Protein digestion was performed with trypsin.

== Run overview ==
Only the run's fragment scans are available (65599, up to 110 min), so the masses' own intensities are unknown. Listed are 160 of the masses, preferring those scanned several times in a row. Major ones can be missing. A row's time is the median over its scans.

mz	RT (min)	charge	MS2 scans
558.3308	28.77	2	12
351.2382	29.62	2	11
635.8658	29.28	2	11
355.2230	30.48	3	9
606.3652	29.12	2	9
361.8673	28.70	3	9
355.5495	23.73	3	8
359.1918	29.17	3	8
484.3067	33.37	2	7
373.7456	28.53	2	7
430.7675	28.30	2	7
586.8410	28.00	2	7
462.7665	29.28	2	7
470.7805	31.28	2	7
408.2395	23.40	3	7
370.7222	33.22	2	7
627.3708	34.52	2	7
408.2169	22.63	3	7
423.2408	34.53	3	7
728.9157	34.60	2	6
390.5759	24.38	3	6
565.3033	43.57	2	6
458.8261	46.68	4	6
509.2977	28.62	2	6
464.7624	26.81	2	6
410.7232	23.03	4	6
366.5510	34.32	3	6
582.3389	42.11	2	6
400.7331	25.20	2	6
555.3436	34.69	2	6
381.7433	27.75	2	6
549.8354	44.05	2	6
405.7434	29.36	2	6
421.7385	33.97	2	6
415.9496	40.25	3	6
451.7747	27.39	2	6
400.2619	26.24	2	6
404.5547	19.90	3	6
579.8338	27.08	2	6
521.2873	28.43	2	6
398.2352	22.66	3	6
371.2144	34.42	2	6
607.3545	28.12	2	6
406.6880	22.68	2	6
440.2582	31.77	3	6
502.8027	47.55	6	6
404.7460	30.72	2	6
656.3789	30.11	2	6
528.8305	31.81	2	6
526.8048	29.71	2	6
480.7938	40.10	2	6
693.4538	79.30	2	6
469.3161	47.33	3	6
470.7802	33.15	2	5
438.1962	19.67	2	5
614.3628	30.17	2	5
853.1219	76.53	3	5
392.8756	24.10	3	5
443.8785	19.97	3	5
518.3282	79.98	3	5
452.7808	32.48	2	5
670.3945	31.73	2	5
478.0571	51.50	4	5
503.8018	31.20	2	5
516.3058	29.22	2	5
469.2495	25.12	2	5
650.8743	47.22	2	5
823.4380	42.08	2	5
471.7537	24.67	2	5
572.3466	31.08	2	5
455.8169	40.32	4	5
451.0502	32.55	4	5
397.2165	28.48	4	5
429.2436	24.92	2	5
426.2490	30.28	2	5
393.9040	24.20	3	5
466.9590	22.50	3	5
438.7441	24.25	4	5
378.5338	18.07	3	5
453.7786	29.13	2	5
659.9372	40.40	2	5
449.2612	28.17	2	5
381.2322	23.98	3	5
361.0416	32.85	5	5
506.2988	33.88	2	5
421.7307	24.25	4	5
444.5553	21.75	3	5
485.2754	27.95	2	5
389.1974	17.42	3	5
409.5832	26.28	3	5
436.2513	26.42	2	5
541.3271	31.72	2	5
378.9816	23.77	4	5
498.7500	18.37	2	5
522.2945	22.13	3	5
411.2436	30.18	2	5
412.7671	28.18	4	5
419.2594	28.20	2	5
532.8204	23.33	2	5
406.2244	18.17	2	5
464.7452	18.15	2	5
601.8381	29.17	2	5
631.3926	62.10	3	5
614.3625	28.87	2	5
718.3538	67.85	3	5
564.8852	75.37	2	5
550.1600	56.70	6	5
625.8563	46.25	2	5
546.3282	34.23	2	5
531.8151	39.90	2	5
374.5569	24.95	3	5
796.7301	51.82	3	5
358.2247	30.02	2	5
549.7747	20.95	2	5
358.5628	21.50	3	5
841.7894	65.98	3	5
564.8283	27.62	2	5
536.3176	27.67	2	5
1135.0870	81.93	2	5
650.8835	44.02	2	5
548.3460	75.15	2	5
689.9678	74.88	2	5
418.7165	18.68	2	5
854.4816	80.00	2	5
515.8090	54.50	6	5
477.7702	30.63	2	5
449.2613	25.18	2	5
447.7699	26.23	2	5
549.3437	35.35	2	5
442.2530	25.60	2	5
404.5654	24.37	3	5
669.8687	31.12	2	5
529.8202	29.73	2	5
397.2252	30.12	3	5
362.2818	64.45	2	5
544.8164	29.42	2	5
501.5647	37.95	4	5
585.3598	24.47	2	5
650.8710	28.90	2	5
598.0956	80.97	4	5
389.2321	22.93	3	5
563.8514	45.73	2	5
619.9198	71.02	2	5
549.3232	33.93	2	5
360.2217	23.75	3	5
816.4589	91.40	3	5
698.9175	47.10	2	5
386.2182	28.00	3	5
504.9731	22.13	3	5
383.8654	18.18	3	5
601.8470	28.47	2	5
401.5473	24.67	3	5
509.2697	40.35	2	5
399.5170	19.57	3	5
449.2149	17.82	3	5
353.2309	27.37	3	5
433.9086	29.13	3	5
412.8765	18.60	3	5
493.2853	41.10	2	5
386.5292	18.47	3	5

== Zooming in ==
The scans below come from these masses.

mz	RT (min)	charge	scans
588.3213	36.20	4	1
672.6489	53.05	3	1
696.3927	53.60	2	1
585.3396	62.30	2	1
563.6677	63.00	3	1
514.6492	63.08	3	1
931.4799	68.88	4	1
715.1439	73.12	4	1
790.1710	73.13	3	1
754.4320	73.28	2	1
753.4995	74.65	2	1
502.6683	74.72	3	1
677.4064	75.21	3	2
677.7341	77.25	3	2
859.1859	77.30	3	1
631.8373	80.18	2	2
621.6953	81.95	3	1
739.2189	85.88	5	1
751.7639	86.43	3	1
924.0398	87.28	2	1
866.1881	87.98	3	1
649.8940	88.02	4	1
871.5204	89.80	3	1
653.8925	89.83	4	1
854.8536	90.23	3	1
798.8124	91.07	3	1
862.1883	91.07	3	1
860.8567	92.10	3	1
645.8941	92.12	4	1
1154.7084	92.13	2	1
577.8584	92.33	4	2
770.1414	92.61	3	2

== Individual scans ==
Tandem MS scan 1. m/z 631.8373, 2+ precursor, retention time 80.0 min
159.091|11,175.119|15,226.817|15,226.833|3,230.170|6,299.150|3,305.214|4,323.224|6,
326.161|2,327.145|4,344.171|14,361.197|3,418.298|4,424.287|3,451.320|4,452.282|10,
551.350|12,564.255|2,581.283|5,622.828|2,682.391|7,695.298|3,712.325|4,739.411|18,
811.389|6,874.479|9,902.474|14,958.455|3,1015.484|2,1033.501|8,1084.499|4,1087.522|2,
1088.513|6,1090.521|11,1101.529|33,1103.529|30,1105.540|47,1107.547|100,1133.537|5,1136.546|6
Annotated peaks: {"175.119": "y1", "361.197": "y2", "581.283": "y4", "712.325": "y5", "811.389": "y6", "452.282": "b1", "551.350": "b2", "682.391": "b3", "739.411": "b4", "902.474": "b5", "344.171": "y2-NH3", "564.255": "y4-NH3", "695.298": "y5-NH3", "424.287": "a1", "874.479": "a5", "622.828": "precursor-H2O 2+", "159.091": "Imm-W", "305.214": "cleaved tag"}
Sequence: [TMTpro]-FVMGYWR
Probability: 0.99

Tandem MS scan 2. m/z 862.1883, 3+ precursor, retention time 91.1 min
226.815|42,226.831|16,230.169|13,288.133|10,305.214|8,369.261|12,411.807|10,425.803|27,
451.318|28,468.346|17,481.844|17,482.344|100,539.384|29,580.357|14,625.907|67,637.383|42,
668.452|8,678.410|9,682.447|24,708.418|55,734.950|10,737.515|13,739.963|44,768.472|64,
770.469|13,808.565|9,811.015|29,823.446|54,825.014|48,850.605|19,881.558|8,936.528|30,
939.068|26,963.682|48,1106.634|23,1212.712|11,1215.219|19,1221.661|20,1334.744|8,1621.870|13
Annotated peaks: {"451.318": "y1", "580.357": "y2", "637.383": "y3", "708.418": "y4", "823.446": "y5", "936.528": "y6", "1106.634": "y8", "1221.661": "y9", "1334.744": "y10", "1621.870": "y12", "737.515": "b1", "369.261": "b1 2+", "850.605": "b2", "425.803": "b2 2+", "963.682": "b3", "482.344": "b3 2+", "625.907": "b5 2+", "682.447": "b6 2+", "739.963": "b7 2+", "768.472": "b8 2+", "825.014": "b9 2+", "881.558": "b10 2+", "939.068": "b11 2+", "288.133": "int(PW[Trp->Kynurenin])", "305.214": "cleaved tag"}
Sequence: [TMTpro]-K[TMTpro]LLPW[Trp->Kynurenin]IDGLLDAGEK[TMTpro]
Probability: 0.90

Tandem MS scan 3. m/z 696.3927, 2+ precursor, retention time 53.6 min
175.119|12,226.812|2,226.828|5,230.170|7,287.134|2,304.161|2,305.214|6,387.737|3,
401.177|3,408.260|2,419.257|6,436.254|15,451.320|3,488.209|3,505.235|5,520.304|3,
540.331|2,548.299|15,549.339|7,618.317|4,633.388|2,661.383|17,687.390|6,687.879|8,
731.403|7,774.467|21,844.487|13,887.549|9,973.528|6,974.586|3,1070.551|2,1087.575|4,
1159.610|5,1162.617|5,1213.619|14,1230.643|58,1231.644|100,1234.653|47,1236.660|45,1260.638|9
Annotated peaks: {"175.119": "y1", "304.161": "y2", "505.235": "y4", "618.317": "y5", "731.403": "y6", "844.487": "y7", "973.528": "y8", "419.257": "b1", "548.299": "b2", "661.383": "b3", "774.467": "b4", "887.549": "b5", "974.586": "b6", "287.134": "y2-NH3", "401.177": "y3-NH3", "488.209": "y4-NH3", "520.304": "a2", "633.388": "a3", "687.390": "precursor-H2O 2+", "687.879": "precursor-NH3 2+", "305.214": "cleaved tag"}
Sequence: [TMTpro]-NEILLSNER
Probability: 0.99

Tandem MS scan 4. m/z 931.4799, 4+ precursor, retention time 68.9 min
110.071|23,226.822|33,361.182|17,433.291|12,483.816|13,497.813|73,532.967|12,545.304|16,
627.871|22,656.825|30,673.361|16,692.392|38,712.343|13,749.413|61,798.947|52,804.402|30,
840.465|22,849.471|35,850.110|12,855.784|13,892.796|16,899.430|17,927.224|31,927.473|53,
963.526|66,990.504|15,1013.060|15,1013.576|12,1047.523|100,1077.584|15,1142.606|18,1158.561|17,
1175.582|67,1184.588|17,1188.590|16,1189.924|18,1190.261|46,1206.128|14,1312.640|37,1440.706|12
Annotated peaks: {"361.182": "y3", "545.304": "y5", "673.361": "y6", "804.402": "y7", "990.504": "y9", "1047.523": "y10", "1175.582": "y11", "1312.640": "y12", "656.825": "y12 2+", "1440.706": "y13", "899.430": "y16 2+", "433.291": "b2 2+", "497.813": "b3 2+", "627.871": "b5 2+", "692.392": "b6 2+", "749.413": "b7 2+", "798.947": "b8 2+", "849.471": "b9 2+", "963.526": "b11 2+", "1013.060": "b12 2+", "1077.584": "b13 2+", "1206.128": "b15 2+", "850.110": "b16 3+", "892.796": "b17 3+", "1158.561": "y11-NH3", "712.343": "y13-NH3 2+", "840.465": "b9-H2O 2+", "927.224": "precursor-NH3 4+", "110.071": "Imm-H", "927.473": "precursor-NH3 4+ M+1"}
Sequence: [TMTpro]-K[TMTpro]QEPYENVTLDVEEQHQGSVMQALGER
Probability: 0.99

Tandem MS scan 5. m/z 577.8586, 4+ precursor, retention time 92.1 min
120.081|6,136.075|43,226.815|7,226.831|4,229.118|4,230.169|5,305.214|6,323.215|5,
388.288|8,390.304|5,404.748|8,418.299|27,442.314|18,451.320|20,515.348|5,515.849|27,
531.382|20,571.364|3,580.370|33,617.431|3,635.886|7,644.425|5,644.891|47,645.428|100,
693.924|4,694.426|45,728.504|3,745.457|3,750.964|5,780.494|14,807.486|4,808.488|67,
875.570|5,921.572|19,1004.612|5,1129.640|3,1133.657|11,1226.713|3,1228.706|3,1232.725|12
Annotated peaks: {"451.320": "y1", "442.314": "y2 2+", "515.849": "y3 2+", "580.370": "y4 2+", "644.891": "y5 2+", "694.426": "y6 2+", "750.964": "y7 2+", "418.299": "b1", "531.382": "b2", "645.428": "b3", "808.488": "b4", "921.572": "b5", "571.364": "y4-H2O 2+", "635.886": "y5-H2O 2+", "390.304": "a1", "617.431": "a3", "780.494": "a4", "229.118": "int(VE)", "120.081": "Imm-F", "136.075": "Imm-Y", "305.214": "cleaved tag"}
Sequence: [TMTpro]-LINYLVEEFK[TMTpro]K[TMTpro]
Probability: 0.99

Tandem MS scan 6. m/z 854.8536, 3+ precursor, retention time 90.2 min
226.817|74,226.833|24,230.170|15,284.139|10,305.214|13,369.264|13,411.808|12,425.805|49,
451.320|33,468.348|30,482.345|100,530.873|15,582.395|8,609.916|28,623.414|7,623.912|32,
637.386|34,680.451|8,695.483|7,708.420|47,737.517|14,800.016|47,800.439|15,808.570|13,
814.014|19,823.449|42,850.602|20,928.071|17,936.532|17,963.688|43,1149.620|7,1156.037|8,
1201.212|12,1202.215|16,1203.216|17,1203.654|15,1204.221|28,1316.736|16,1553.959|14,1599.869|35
Against scan 2, the neutral mass is about 22.00 Da lighter. The peaks in common include that scan's b2 2+, b3, b3 2+, y1, y3, y4, y5 and y6. Moved by the same mass, divided by the ion's charge: that scan's b9 2+ to 814.014, b11 2+ to 928.071, y12 to 1599.869.
Annotated peaks: {"451.320": "y1", "637.386": "y3", "708.420": "y4", "823.449": "y5", "936.532": "y6", "1203.654": "y9", "1316.736": "y10", "1599.869": "y12", "800.439": "y12 2+", "737.517": "b1", "369.264": "b1 2+", "850.602": "b2", "425.805": "b2 2+", "963.688": "b3", "482.345": "b3 2+", "530.873": "b4 2+", "623.912": "b5 2+", "680.451": "b6 2+", "814.014": "b9 2+", "928.071": "b11 2+", "284.139": "int(PW)", "305.214": "cleaved tag"}
Sequence: [TMTpro]-K[TMTpro]LLPWID[Dehydrated]GLLDAGEK[TMTpro]
Probability: 0.85

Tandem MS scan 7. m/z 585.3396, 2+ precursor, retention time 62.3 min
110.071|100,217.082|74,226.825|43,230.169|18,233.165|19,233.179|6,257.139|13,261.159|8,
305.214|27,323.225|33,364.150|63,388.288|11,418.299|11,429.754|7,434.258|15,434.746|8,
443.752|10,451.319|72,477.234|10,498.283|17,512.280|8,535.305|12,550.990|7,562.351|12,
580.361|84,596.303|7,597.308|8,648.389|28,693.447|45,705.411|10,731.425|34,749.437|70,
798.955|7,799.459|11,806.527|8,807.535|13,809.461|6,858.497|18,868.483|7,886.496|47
Annotated peaks: {"451.319": "y1", "580.361": "y2", "693.447": "y3", "806.527": "y4", "217.082": "b2", "364.150": "b3", "477.234": "b4", "562.351": "y2-H2O", "305.214": "cleaved tag"}
Sequence: SEFLIEK[TMTpro]
Probability: 0.99

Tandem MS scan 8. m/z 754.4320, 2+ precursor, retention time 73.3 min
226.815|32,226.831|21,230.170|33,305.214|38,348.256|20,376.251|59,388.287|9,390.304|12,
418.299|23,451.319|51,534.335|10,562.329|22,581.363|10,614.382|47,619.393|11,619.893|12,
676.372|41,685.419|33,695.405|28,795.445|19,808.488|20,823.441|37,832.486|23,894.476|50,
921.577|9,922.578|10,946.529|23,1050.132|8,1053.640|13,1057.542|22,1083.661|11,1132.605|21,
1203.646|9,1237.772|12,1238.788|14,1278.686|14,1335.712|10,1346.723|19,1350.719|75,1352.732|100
Annotated peaks: {"451.319": "y1", "614.382": "y2", "685.419": "y3", "832.486": "y4", "946.529": "y5", "1132.605": "y6", "376.251": "b1", "562.329": "b2", "676.372": "b3", "823.441": "b4", "894.476": "b5", "1057.542": "b6", "348.256": "a1", "534.335": "a2", "795.445": "a4", "305.214": "cleaved tag"}
Sequence: [TMTpro]-AWNFAYK[TMTpro]
Probability: 0.99
Probable second peptide in the scan: [TMTpro]-IYNILTPEQK[TMTpro]K[TMTpro] (3+, m/z 753.80): b2 581.363, b3 695.405, b4 808.488, b5 921.577, y5 1237.772

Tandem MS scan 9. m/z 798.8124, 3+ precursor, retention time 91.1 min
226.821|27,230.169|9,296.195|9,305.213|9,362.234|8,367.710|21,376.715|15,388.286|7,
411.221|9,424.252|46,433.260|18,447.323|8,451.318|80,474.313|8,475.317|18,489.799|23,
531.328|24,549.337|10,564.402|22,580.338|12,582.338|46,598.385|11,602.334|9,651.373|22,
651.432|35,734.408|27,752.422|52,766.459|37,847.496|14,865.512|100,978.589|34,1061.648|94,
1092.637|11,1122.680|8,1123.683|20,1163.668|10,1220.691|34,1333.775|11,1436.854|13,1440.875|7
Annotated peaks: {"451.318": "y1", "564.402": "y2", "651.432": "y3", "766.459": "y4", "1061.648": "y7", "531.328": "y7 2+", "580.338": "b2", "651.373": "b3", "752.422": "b4", "865.512": "b5", "978.589": "b6", "1092.637": "b7", "1163.668": "b8", "1220.691": "b9", "1333.775": "b10", "734.408": "b4-H2O", "847.496": "b5-H2O", "296.195": "int(PVV)", "411.221": "int(PVVD)", "305.213": "cleaved tag"}
Sequence: [TMTpro]-QFATLINAGIPVVDSLK[TMTpro]
Probability: 0.99

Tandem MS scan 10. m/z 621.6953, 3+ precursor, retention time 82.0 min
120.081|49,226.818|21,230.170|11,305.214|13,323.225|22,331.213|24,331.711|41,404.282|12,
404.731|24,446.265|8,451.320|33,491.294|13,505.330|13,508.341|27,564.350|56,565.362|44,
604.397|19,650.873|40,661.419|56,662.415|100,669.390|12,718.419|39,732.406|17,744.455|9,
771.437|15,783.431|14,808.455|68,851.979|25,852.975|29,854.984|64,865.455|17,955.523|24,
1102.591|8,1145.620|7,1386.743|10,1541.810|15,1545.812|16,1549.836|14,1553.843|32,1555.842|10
Annotated peaks: {"451.320": "y1", "508.341": "y2", "565.362": "y3", "662.415": "y4", "331.711": "y4 2+", "404.282": "b1", "505.330": "b2", "604.397": "b3", "661.419": "b4", "808.455": "b5", "955.523": "b6", "1102.591": "b7", "744.455": "y5-NH3", "446.265": "y6-NH3 2+", "120.081": "Imm-F", "305.214": "cleaved tag"}
Sequence: [TMTpro]-VTVGM[Oxidation]FFVPGGK[TMTpro]
Probability: 0.99

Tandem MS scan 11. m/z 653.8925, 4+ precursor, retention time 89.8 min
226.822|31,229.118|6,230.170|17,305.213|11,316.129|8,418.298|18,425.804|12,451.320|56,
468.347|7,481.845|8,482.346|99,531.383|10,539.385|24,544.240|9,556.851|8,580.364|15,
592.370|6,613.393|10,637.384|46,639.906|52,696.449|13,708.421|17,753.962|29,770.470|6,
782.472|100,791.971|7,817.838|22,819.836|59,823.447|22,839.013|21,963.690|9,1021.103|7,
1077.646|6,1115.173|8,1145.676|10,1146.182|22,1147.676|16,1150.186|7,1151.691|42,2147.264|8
Compared with scan 2, the neutral mass is about 28.00 Da heavier. The peaks in common include scan 2's b2 2+, b3, b3 2+, y1, y2, y3, y4 and y5. Shifted by that mass, divided by the ion's charge: that scan's b5 2+ to 639.906, b6 2+ to 696.449, b7 2+ to 753.962, b8 2+ to 782.472, b9 2+ to 839.013.
Annotated peaks: {"451.320": "y1", "580.364": "y2", "637.384": "y3", "708.421": "y4", "823.447": "y5", "425.804": "b2 2+", "963.690": "b3", "482.346": "b3 2+", "639.906": "b5 2+", "696.449": "b6 2+", "753.962": "b7 2+", "782.472": "b8 2+", "839.013": "b9 2+", "229.118": "int(ID)", "316.129": "int(PW[Dioxidation])", "544.240": "int(PW[Dioxidation]ID)", "305.213": "cleaved tag"}
Sequence: [TMTpro]-K[TMTpro]LLPW[Dioxidation]IDGLLDAGEK[TMTpro]
Probability: 0.85

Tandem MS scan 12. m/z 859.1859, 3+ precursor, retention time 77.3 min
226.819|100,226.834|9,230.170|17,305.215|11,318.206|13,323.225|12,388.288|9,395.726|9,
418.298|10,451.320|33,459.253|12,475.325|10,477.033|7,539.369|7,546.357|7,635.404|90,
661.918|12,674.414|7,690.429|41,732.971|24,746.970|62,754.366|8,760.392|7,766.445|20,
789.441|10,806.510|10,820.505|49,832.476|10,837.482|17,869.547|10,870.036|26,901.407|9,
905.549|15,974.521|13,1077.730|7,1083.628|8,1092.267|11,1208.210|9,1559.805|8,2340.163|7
Annotated peaks: {"451.320": "y1", "635.404": "y3", "318.206": "y3 2+", "766.445": "y4", "837.482": "y5", "1083.628": "y7", "1077.730": "b4", "539.369": "b4 2+", "661.918": "b7 2+", "690.429": "b8 2+", "746.970": "b9 2+", "820.505": "b10 2+", "870.036": "b11 2+", "905.549": "b12 2+", "305.215": "cleaved tag"}
Sequence: [TMTpro]-K[TMTpro]VIQGTSGLFVAMPSK[TMTpro]
Probability: 0.99

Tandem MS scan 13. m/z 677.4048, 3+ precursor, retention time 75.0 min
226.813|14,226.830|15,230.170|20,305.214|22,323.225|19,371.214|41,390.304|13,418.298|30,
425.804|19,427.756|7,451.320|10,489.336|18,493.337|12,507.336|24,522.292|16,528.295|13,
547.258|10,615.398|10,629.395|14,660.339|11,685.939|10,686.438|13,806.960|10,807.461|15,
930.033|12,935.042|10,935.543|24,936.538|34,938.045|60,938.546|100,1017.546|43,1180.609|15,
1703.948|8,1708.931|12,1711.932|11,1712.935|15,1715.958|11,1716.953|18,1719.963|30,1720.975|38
Annotated peaks: {"547.258": "y5", "660.339": "y6", "1017.546": "y9", "1180.609": "y10", "806.960": "y11 2+", "418.298": "b1", "425.804": "b2 2+", "507.336": "b3 2+", "629.395": "b5 2+", "685.939": "b6 2+", "390.304": "a1", "305.214": "cleaved tag", "686.438": "b6 2+ M+1", "807.461": "y11 2+ M+1"}
Sequence: [TMTpro]-IK[TMTpro]YPFLLSNGNR
Probability: 0.99

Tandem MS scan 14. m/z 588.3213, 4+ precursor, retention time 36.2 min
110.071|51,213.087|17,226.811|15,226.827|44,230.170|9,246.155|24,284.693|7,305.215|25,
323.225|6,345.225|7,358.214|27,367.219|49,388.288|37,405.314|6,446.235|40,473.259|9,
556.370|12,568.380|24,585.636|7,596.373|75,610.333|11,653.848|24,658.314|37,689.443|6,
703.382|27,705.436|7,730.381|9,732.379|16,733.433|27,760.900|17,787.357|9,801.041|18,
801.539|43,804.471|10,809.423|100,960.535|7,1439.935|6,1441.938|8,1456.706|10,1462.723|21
Annotated peaks: {"246.155": "y2", "446.235": "y4", "658.314": "y6", "787.357": "y7", "610.333": "y8 2+", "653.848": "y9 2+", "703.382": "y10 2+", "760.900": "y11 2+", "809.423": "y12 2+", "585.636": "y13 3+", "596.373": "b2", "733.433": "b3", "367.219": "b3 2+", "473.259": "b5 2+", "358.214": "b3-H2O 2+", "405.314": "a1", "568.380": "a2", "705.436": "a3", "213.087": "int(PD)", "960.535": "int(PDVSK[TMTpro]E)", "110.071": "Imm-H", "305.215": "cleaved tag"}
Sequence: K[TMTpro]YHPDVSK[TMTpro]EPDAEAR
Probability: 0.99

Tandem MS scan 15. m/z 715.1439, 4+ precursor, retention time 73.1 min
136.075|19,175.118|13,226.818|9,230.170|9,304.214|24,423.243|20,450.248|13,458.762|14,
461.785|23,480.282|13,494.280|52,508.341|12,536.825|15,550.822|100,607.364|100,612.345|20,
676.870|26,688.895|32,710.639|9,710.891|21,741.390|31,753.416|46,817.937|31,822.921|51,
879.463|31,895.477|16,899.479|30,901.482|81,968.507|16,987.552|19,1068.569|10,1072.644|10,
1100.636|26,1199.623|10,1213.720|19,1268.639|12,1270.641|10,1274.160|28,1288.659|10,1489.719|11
Annotated peaks: {"175.118": "y1", "304.214": "y2 2+", "461.785": "y5 2+", "612.345": "y8 2+", "676.870": "y9 2+", "741.390": "y10 2+", "822.921": "y11 2+", "879.463": "y12 2+", "423.243": "b5 2+", "458.762": "b6 2+", "987.552": "b7", "494.280": "b7 2+", "1100.636": "b8", "550.822": "b8 2+", "1213.720": "b9", "607.364": "b9 2+", "688.895": "b10 2+", "753.416": "b11 2+", "817.937": "b12 2+", "968.507": "b15 2+", "450.248": "b6-NH3 2+", "1072.644": "a8", "710.639": "precursor-H2O 4+", "710.891": "precursor-NH3 4+", "136.075": "Imm-Y"}
Sequence: [TMTpro]-RPASEAALLYEETAESVEK[TMTpro]R
Probability: 0.99

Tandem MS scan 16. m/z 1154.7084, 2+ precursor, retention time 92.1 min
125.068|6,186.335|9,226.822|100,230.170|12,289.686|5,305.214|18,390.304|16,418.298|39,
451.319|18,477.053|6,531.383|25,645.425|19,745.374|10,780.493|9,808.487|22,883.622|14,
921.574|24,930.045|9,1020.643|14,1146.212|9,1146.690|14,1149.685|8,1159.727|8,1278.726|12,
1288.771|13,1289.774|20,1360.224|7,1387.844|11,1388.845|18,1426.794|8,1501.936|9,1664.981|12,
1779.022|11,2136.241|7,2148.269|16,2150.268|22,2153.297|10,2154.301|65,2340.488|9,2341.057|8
The same neutral mass as scan 5, in a different charge state and at about the same time. The peaks in common include scan 5's b1, b2, b3, b4, b5 and y1.
Annotated peaks: {"451.319": "y1", "883.622": "y2", "1159.727": "y4", "1288.771": "y5", "1387.844": "y6", "418.298": "b1", "531.383": "b2", "645.425": "b3", "808.487": "b4", "921.574": "b5", "1020.643": "b6", "1149.685": "b7", "1278.726": "b8", "390.304": "a1", "780.493": "a4", "305.214": "cleaved tag", "1289.774": "y5 M+1", "1388.845": "y6 M+1"}
Sequence: [TMTpro]-LINYLVEEFK[TMTpro]K[TMTpro]
Probability: 0.99

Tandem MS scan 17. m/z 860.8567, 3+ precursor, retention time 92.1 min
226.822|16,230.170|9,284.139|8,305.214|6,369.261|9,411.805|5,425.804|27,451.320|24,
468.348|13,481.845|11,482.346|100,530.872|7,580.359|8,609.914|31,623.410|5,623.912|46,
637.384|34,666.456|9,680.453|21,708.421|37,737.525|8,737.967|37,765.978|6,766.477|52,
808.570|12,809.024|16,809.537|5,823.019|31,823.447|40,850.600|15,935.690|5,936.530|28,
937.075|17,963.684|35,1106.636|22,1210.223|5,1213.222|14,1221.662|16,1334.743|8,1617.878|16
Compared with scan 2, the neutral mass is about 3.99 Da lighter. Shared peaks include scan 2's y2, y3, y4, y5, y6, y8, y9 and y10. Shifted by that mass, divided by the ion's charge: that scan's b5 2+ to 623.912, b6 2+ to 680.453, b7 2+ to 737.967, b8 2+ to 766.477, b9 2+ to 823.019.
Annotated peaks: {"451.320": "y1", "580.359": "y2", "637.384": "y3", "708.421": "y4", "823.447": "y5", "936.530": "y6", "1106.636": "y8", "1221.662": "y9", "1334.743": "y10", "1617.878": "y12", "369.261": "b1 2+", "850.600": "b2", "425.804": "b2 2+", "963.684": "b3", "482.346": "b3 2+", "530.872": "b4 2+", "623.912": "b5 2+", "680.453": "b6 2+", "737.967": "b7 2+", "766.477": "b8 2+", "823.019": "b9 2+", "937.075": "b11 2+", "935.690": "a3", "284.139": "int(PW)", "305.214": "cleaved tag"}
Sequence: [TMTpro]-K[TMTpro]LLPWIDGLLDAGEK[TMTpro]
Probability: 0.99

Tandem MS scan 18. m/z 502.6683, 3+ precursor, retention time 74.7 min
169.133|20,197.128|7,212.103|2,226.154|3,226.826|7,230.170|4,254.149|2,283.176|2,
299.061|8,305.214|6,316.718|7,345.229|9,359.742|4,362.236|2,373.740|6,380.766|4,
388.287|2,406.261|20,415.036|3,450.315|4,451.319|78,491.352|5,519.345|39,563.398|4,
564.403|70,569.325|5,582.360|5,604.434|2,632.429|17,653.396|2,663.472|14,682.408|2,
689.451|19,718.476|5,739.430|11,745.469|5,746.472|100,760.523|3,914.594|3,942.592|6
Annotated peaks: {"451.319": "y1", "564.403": "y2", "663.472": "y3", "760.523": "y4", "380.766": "y4 2+", "406.261": "b1", "519.345": "b2", "632.429": "b3", "689.451": "b4", "746.472": "b5", "942.592": "b7", "491.352": "a2", "604.434": "a3", "718.476": "a5", "914.594": "a7", "169.133": "int(PV-CO)", "197.128": "int(PV)", "212.103": "int(GGP)", "254.149": "int(GPV)", "305.214": "cleaved tag"}
Sequence: [TMTpro]-TILGGPVLK[TMTpro]
Probability: 0.99

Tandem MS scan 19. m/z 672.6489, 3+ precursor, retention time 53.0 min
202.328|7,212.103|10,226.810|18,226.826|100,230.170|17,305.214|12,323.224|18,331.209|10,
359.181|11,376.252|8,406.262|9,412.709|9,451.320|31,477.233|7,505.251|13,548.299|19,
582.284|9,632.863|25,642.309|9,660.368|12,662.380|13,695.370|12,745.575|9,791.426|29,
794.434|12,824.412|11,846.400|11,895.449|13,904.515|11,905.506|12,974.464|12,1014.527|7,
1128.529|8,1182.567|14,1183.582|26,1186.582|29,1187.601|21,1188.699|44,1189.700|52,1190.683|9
Annotated peaks: {"505.251": "y4", "642.309": "y5", "846.400": "y7", "974.464": "y8", "548.299": "b2", "695.370": "b3", "824.412": "b4", "895.449": "b5", "359.181": "y2-H2O", "1128.529": "y10-CH4SO", "406.262": "a1", "305.214": "cleaved tag"}
Sequence: [TMTpro]-ENFEAM[Oxidation]QGFHAGW[Oxidation]R
Probability: 0.70

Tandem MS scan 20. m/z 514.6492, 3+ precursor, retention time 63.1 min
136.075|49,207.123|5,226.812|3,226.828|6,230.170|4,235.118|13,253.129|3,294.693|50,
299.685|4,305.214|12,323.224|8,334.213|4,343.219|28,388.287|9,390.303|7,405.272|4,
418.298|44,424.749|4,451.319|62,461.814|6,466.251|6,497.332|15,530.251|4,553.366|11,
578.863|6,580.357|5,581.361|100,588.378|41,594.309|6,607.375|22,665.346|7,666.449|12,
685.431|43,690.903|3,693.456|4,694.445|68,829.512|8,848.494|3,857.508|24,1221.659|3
Annotated peaks: {"451.319": "y1", "588.378": "y2", "294.693": "y2 2+", "685.431": "y3", "343.219": "y3 2+", "848.494": "y4", "424.749": "y4 2+", "418.298": "b1", "581.361": "b2", "694.445": "b3", "857.508": "b4", "390.303": "a1", "553.366": "a2", "666.449": "a3", "829.512": "a4", "207.123": "int(PH-CO)", "235.118": "int(PH)", "136.075": "Imm-Y", "305.214": "cleaved tag"}
Sequence: [TMTpro]-LYIYPHK[TMTpro]
Probability: 0.99

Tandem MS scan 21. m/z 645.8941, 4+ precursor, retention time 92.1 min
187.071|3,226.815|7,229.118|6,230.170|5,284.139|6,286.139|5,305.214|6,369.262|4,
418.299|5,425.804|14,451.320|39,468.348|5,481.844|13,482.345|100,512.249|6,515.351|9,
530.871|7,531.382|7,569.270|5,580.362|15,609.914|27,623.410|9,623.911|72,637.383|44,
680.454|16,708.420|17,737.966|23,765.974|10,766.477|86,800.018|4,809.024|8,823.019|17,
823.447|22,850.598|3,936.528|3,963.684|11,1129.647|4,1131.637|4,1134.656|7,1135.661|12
The same neutral mass as scan 17, in a different charge state and at about the same time. The peaks in common include scan 17's b8 2+, b9 2+, y1, y2, y3, y4, y5 and y6.
Annotated peaks: {"451.320": "y1", "580.362": "y2", "637.383": "y3", "708.420": "y4", "823.447": "y5", "936.528": "y6", "369.262": "b1 2+", "850.598": "b2", "425.804": "b2 2+", "963.684": "b3", "482.345": "b3 2+", "530.871": "b4 2+", "623.911": "b5 2+", "680.454": "b6 2+", "737.966": "b7 2+", "766.477": "b8 2+", "823.019": "b9 2+", "187.071": "int(DA)", "229.118": "int(ID)", "284.139": "int(PW)", "286.139": "int(IDG)", "512.249": "int(PWID)", "569.270": "int(PWIDG)", "305.214": "cleaved tag"}
Sequence: [TMTpro]-K[TMTpro]LLPWIDGLLDAGEK[TMTpro]
Probability: 0.99

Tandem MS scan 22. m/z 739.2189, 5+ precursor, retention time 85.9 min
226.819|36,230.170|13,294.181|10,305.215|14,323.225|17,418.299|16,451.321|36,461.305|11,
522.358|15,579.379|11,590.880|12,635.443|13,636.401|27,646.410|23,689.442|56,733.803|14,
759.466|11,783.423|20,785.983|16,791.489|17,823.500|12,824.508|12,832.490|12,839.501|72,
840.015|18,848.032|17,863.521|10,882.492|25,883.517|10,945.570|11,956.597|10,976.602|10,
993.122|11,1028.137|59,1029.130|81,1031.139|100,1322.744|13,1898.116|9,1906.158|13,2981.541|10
Annotated peaks: no ion series assigned
Sequence: no reliable match

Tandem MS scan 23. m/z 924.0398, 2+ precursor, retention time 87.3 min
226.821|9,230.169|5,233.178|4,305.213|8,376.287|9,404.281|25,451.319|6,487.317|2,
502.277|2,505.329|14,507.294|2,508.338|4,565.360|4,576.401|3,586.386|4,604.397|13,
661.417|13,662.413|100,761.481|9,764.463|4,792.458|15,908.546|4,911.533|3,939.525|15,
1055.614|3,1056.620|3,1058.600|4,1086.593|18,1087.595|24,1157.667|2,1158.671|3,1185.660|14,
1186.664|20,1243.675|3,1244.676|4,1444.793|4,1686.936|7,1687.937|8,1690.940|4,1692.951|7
Against scan 10, this peptide measures about 16.00 Da lighter. Shared peaks include scan 10's b1, b2, b3, b4, y1, y2, y3 and y4. Shifted by that mass: scan 10's b5 to 792.458, b6 to 939.525, b7 to 1086.593.
Annotated peaks: {"451.319": "y1", "508.338": "y2", "565.360": "y3", "662.413": "y4", "761.481": "y5", "908.546": "y6", "1055.614": "y7", "1186.664": "y8", "1243.675": "y9", "404.281": "b1", "505.329": "b2", "604.397": "b3", "661.417": "b4", "792.458": "b5", "939.525": "b6", "1086.593": "b7", "1185.660": "b8", "487.317": "b2-H2O", "586.386": "b3-H2O", "376.287": "a1", "576.401": "a3", "764.463": "a5", "911.533": "a6", "1058.600": "a7", "1157.667": "a8", "305.213": "cleaved tag", "1056.620": "y7 M+1", "1087.595": "b7 M+1", "1158.671": "a8 M+1", "1244.676": "y9 M+1"}
Sequence: [TMTpro]-VTVGMFFVPGGK[TMTpro]
Probability: 0.99

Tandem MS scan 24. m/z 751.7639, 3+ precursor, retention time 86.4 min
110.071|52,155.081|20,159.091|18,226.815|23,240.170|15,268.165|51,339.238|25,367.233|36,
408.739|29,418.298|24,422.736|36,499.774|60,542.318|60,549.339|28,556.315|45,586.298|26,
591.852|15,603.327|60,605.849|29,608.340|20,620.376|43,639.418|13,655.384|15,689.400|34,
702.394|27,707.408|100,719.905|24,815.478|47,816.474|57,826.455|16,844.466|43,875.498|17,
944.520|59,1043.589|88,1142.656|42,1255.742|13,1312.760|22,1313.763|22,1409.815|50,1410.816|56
Annotated peaks: {"603.327": "y5", "702.394": "y6", "815.478": "y7", "944.520": "y8", "1043.589": "y9", "1142.656": "y10", "1255.742": "y11", "1312.760": "y12", "1409.815": "y13", "418.298": "b1", "549.339": "b2", "620.376": "b3", "707.408": "b4", "844.466": "b5", "422.736": "b5 2+", "499.774": "b7 2+", "556.315": "b8 2+", "605.849": "b9 2+", "655.384": "b10 2+", "719.905": "b11 2+", "586.298": "y5-NH3", "689.400": "b4-H2O", "826.455": "b5-H2O", "816.474": "a5", "155.081": "int(PG)", "268.165": "int(PGL)", "367.233": "int(PGLV)", "110.071": "Imm-H", "1313.763": "y12 M+1", "1410.816": "y13 M+1"}
Sequence: [TMTpro]-LMASHPGLVVELVPMVTR
Probability: 0.99

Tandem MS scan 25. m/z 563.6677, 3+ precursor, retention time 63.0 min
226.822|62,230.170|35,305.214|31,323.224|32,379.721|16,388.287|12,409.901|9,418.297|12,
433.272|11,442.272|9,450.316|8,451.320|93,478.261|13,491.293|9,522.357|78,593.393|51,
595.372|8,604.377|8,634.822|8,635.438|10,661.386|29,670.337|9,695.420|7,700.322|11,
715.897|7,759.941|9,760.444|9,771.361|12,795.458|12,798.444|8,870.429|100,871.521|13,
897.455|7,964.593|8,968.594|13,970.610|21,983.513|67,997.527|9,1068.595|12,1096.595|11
Annotated peaks: {"451.320": "y1", "522.357": "y2", "593.393": "y3", "695.420": "y10 2+", "759.941": "y11 2+", "795.458": "y12 2+", "870.429": "b8", "983.513": "b9", "1096.595": "b10", "1068.595": "a10", "305.214": "cleaved tag", "760.444": "y11 2+ M+1"}
Sequence: VAEALRDDLLAAK[TMTpro]
Probability: 0.99

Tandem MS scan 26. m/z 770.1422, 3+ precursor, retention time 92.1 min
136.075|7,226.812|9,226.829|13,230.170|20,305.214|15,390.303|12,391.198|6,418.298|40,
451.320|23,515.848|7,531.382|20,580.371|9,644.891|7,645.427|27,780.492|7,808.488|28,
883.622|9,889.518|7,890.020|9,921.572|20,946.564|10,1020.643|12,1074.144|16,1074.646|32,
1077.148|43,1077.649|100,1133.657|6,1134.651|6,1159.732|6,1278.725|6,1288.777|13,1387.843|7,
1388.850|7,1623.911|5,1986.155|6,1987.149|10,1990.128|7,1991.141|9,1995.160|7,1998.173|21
The same neutral mass as scan 5, at another charge and at about the same time. Recurring here: that scan's b2, b3, b4, b5, y1, y3 2+, y4 2+ and y5 2+.
Annotated peaks: {"451.320": "y1", "883.622": "y2", "515.848": "y3 2+", "1159.732": "y4", "580.371": "y4 2+", "1288.777": "y5", "644.891": "y5 2+", "1387.843": "y6", "889.518": "y9 2+", "418.298": "b1", "531.382": "b2", "645.427": "b3", "808.488": "b4", "921.572": "b5", "1020.643": "b6", "1278.725": "b8", "390.303": "a1", "780.492": "a4", "391.198": "int(INY)", "136.075": "Imm-Y", "305.214": "cleaved tag", "890.020": "y9 2+ M+1", "1388.850": "y6 M+1"}
Sequence: [TMTpro]-LINYLVEEFK[TMTpro]K[TMTpro]
Probability: 0.99

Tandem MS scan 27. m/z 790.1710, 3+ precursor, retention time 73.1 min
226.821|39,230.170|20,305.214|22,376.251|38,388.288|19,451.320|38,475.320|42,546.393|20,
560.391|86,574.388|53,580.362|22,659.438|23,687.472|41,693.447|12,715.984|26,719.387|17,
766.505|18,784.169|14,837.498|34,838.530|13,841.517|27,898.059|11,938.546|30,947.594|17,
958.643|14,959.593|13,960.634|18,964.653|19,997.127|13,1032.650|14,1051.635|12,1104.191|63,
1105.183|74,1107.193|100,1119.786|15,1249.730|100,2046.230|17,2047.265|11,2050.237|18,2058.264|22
Annotated peaks: {"451.320": "y1", "580.362": "y2", "693.447": "y3", "837.498": "y5", "938.546": "y6", "1051.635": "y7", "1249.730": "y9", "841.517": "y10 2+", "898.059": "y11 2+", "947.594": "y12 2+", "997.127": "y13 2+", "376.251": "b1", "475.320": "b2", "574.388": "b3", "687.472": "b4", "1119.786": "b5", "560.391": "b5 2+", "659.438": "b7 2+", "715.984": "b8 2+", "766.505": "b9 2+", "838.530": "b11 2+", "959.593": "b13 2+", "546.393": "a3", "784.169": "precursor-H2O 3+", "305.214": "cleaved tag"}
Sequence: [TMTpro]-AVVIK[TMTpro]PTLTGSLEK[TMTpro]
Probability: 0.99

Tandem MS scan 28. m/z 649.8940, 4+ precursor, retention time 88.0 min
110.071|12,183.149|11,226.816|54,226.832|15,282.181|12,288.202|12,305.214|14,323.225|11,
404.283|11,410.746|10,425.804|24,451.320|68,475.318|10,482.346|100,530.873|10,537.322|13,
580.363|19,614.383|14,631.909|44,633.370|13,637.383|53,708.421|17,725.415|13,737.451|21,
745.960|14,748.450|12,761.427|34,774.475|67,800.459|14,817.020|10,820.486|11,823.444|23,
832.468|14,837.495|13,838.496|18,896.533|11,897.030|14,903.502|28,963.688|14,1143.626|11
Against scan 17, this peptide measures about 16.00 Da heavier. Shared peaks include that scan's b3, b3 2+, b4 2+, y1, y2, y3, y4 and y5. Shifted by that mass, divided by the ion's charge: that scan's b5 2+ to 631.909, b7 2+ to 745.960, b8 2+ to 774.475.
Annotated peaks: {"451.320": "y1", "580.363": "y2", "637.383": "y3", "708.421": "y4", "823.444": "y5", "425.804": "b2 2+", "963.688": "b3", "482.346": "b3 2+", "530.873": "b4 2+", "631.909": "b5 2+", "745.960": "b7 2+", "774.475": "b8 2+", "737.451": "b7-NH3 2+", "305.214": "cleaved tag"}
Sequence: [TMTpro]-K[TMTpro]LLPW[Oxidation]IDGLLDAGEK[TMTpro]
Probability: 0.75

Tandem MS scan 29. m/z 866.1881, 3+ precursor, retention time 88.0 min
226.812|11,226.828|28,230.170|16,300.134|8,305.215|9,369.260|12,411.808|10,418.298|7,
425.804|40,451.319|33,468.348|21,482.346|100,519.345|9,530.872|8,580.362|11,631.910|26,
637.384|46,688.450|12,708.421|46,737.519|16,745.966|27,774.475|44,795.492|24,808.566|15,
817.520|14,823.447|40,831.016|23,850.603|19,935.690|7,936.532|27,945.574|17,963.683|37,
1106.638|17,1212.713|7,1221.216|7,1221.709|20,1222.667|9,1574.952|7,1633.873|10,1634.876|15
Compared with scan 17, this peptide measures about 15.99 Da heavier. Recurring here: that scan's b4 2+, y1, y2, y3, y4, y5, y6 and y8. Moved by the same mass, divided by the ion's charge: scan 17's b5 2+ to 631.910, b6 2+ to 688.450, b7 2+ to 745.966, b8 2+ to 774.475, b9 2+ to 831.016.
Annotated peaks: {"451.319": "y1", "580.362": "y2", "637.384": "y3", "708.421": "y4", "823.447": "y5", "936.532": "y6", "1106.638": "y8", "1633.873": "y12", "737.519": "b1", "369.260": "b1 2+", "850.603": "b2", "425.804": "b2 2+", "963.683": "b3", "482.346": "b3 2+", "530.872": "b4 2+", "631.910": "b5 2+", "688.450": "b6 2+", "745.966": "b7 2+", "774.475": "b8 2+", "831.016": "b9 2+", "935.690": "a3", "300.134": "int(PW[Oxidation])", "305.215": "cleaved tag", "1634.876": "y12 M+1"}
Sequence: [TMTpro]-K[TMTpro]LLPW[Oxidation]IDGLLDAGEK[TMTpro]
Probability: 0.90

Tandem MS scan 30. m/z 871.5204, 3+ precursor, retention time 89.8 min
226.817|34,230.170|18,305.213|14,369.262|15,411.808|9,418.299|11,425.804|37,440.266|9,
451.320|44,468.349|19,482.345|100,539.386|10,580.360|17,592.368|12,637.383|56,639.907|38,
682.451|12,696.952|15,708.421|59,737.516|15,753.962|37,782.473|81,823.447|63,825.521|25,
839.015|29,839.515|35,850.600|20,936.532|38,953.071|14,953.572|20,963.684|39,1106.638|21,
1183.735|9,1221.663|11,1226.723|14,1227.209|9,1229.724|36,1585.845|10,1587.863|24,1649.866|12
The same neutral mass as scan 11, at another charge and at about the same time. Recurring here: that scan's b7 2+, b8 2+, b9 2+, y1, y2, y3, y4 and y5.
Annotated peaks: {"451.320": "y1", "580.360": "y2", "637.383": "y3", "708.421": "y4", "823.447": "y5", "936.532": "y6", "1106.638": "y8", "1221.663": "y9", "1649.866": "y12", "737.516": "b1", "369.262": "b1 2+", "850.600": "b2", "425.804": "b2 2+", "963.684": "b3", "482.345": "b3 2+", "639.907": "b5 2+", "753.962": "b7 2+", "782.473": "b8 2+", "839.015": "b9 2+", "953.071": "b11 2+", "305.213": "cleaved tag", "839.515": "b9 2+ M+1", "953.572": "b11 2+ M+1"}
Sequence: [TMTpro]-K[TMTpro]LLPW[Dioxidation]IDGLLDAGEK[TMTpro]
Probability: 0.90

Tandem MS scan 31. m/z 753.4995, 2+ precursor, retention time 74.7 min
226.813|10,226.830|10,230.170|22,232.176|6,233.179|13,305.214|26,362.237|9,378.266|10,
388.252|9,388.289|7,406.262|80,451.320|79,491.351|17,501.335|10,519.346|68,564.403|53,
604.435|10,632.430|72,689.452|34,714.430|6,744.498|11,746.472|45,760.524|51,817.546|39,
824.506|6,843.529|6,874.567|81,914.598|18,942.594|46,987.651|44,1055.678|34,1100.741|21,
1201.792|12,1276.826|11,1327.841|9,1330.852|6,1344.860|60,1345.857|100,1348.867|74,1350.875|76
Same neutral mass as scan 18, in a different charge state and at about the same time. Recurring here: scan 18's b2, b3, b4, b5, b7, y1, y2 and y4.
Annotated peaks: {"451.320": "y1", "564.403": "y2", "760.524": "y4", "817.546": "y5", "874.567": "y6", "987.651": "y7", "1100.741": "y8", "406.262": "b1", "519.346": "b2", "632.430": "b3", "689.452": "b4", "746.472": "b5", "843.529": "b6", "942.594": "b7", "1055.678": "b8", "501.335": "b2-H2O", "378.266": "a1", "491.351": "a2", "604.435": "a3", "914.598": "a7", "744.498": "precursor-H2O 2+", "305.214": "cleaved tag"}
Sequence: [TMTpro]-TILGGPVLK[TMTpro]
Probability: 0.99

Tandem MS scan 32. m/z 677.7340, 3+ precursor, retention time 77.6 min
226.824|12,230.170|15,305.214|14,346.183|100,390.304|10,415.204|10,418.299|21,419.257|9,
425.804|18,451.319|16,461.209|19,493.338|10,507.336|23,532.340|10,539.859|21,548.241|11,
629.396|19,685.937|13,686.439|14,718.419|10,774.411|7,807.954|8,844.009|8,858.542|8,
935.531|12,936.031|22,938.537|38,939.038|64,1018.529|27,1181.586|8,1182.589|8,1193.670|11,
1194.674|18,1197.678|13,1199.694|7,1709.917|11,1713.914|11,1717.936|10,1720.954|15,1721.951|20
Against scan 13, the neutral mass is about 0.99 Da heavier. Shared peaks include that scan's b1, b2 2+, b3 2+, b5 2+ and b6 2+. Shifted by that mass: that scan's y5 to 548.241, y9 to 1018.529, y10 to 1181.586.
Annotated peaks: {"346.183": "y3", "461.209": "y4", "548.241": "y5", "774.411": "y7", "1018.529": "y9", "1181.586": "y10", "418.299": "b1", "425.804": "b2 2+", "507.336": "b3 2+", "629.396": "b5 2+", "685.937": "b6 2+", "390.304": "a1", "305.214": "cleaved tag", "686.439": "b6 2+ M+1", "1182.589": "y10 M+1"}
Sequence: [TMTpro]-IK[TMTpro]YPFLLSN[Deamidated]GNR
Probability: 0.99

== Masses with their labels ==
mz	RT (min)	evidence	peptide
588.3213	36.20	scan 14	K[TMTpro]YHPDVSK[TMTpro]EPDAEAR
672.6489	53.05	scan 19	[TMTpro]-ENFEAM[Oxidation]QGFHAGW[Oxidation]R (uncertain)
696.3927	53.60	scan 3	[TMTpro]-NEILLSNER
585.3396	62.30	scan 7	SEFLIEK[TMTpro]
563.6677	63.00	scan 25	VAEALRDDLLAAK[TMTpro]
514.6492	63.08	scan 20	[TMTpro]-LYIYPHK[TMTpro]
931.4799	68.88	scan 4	[TMTpro]-K[TMTpro]QEPYENVTLDVEEQHQGSVMQALGER
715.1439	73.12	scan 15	[TMTpro]-RPASEAALLYEETAESVEK[TMTpro]R
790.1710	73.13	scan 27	[TMTpro]-AVVIK[TMTpro]PTLTGSLEK[TMTpro]
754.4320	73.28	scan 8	[TMTpro]-AWNFAYK[TMTpro]
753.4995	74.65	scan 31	[TMTpro]-TILGGPVLK[TMTpro]
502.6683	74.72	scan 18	[TMTpro]-TILGGPVLK[TMTpro]
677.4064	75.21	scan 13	[TMTpro]-IK[TMTpro]YPFLLSNGNR
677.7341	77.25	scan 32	[TMTpro]-IK[TMTpro]YPFLLSN[Deamidated]GNR
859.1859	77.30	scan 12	[TMTpro]-K[TMTpro]VIQGTSGLFVAMPSK[TMTpro]
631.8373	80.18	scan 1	[TMTpro]-FVMGYWR
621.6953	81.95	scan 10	[TMTpro]-VTVGM[Oxidation]FFVPGGK[TMTpro]
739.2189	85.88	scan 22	unknown
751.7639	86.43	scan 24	[TMTpro]-LMASHPGLVVELVPMVTR
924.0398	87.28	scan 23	[TMTpro]-VTVGMFFVPGGK[TMTpro]
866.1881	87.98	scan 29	[TMTpro]-K[TMTpro]LLPW[Oxidation]IDGLLDAGEK[TMTpro]
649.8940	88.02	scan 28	[TMTpro]-K[TMTpro]LLPW[Oxidation]IDGLLDAGEK[TMTpro] (uncertain)
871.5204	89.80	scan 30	[TMTpro]-K[TMTpro]LLPW[Dioxidation]IDGLLDAGEK[TMTpro]
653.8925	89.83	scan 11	[TMTpro]-K[TMTpro]LLPW[Dioxidation]IDGLLDAGEK[TMTpro]
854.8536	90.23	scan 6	[TMTpro]-K[TMTpro]LLPWID[Dehydrated]GLLDAGEK[TMTpro]
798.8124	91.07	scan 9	[TMTpro]-QFATLINAGIPVVDSLK[TMTpro]
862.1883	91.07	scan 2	[TMTpro]-K[TMTpro]LLPW[Trp->Kynurenin]IDGLLDAGEK[TMTpro]
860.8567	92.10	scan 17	[TMTpro]-K[TMTpro]LLPWIDGLLDAGEK[TMTpro]
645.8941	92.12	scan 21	[TMTpro]-K[TMTpro]LLPWIDGLLDAGEK[TMTpro]
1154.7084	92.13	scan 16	[TMTpro]-LINYLVEEFK[TMTpro]K[TMTpro]
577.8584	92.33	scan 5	[TMTpro]-LINYLVEEFK[TMTpro]K[TMTpro]
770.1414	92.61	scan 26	[TMTpro]-LINYLVEEFK[TMTpro]K[TMTpro]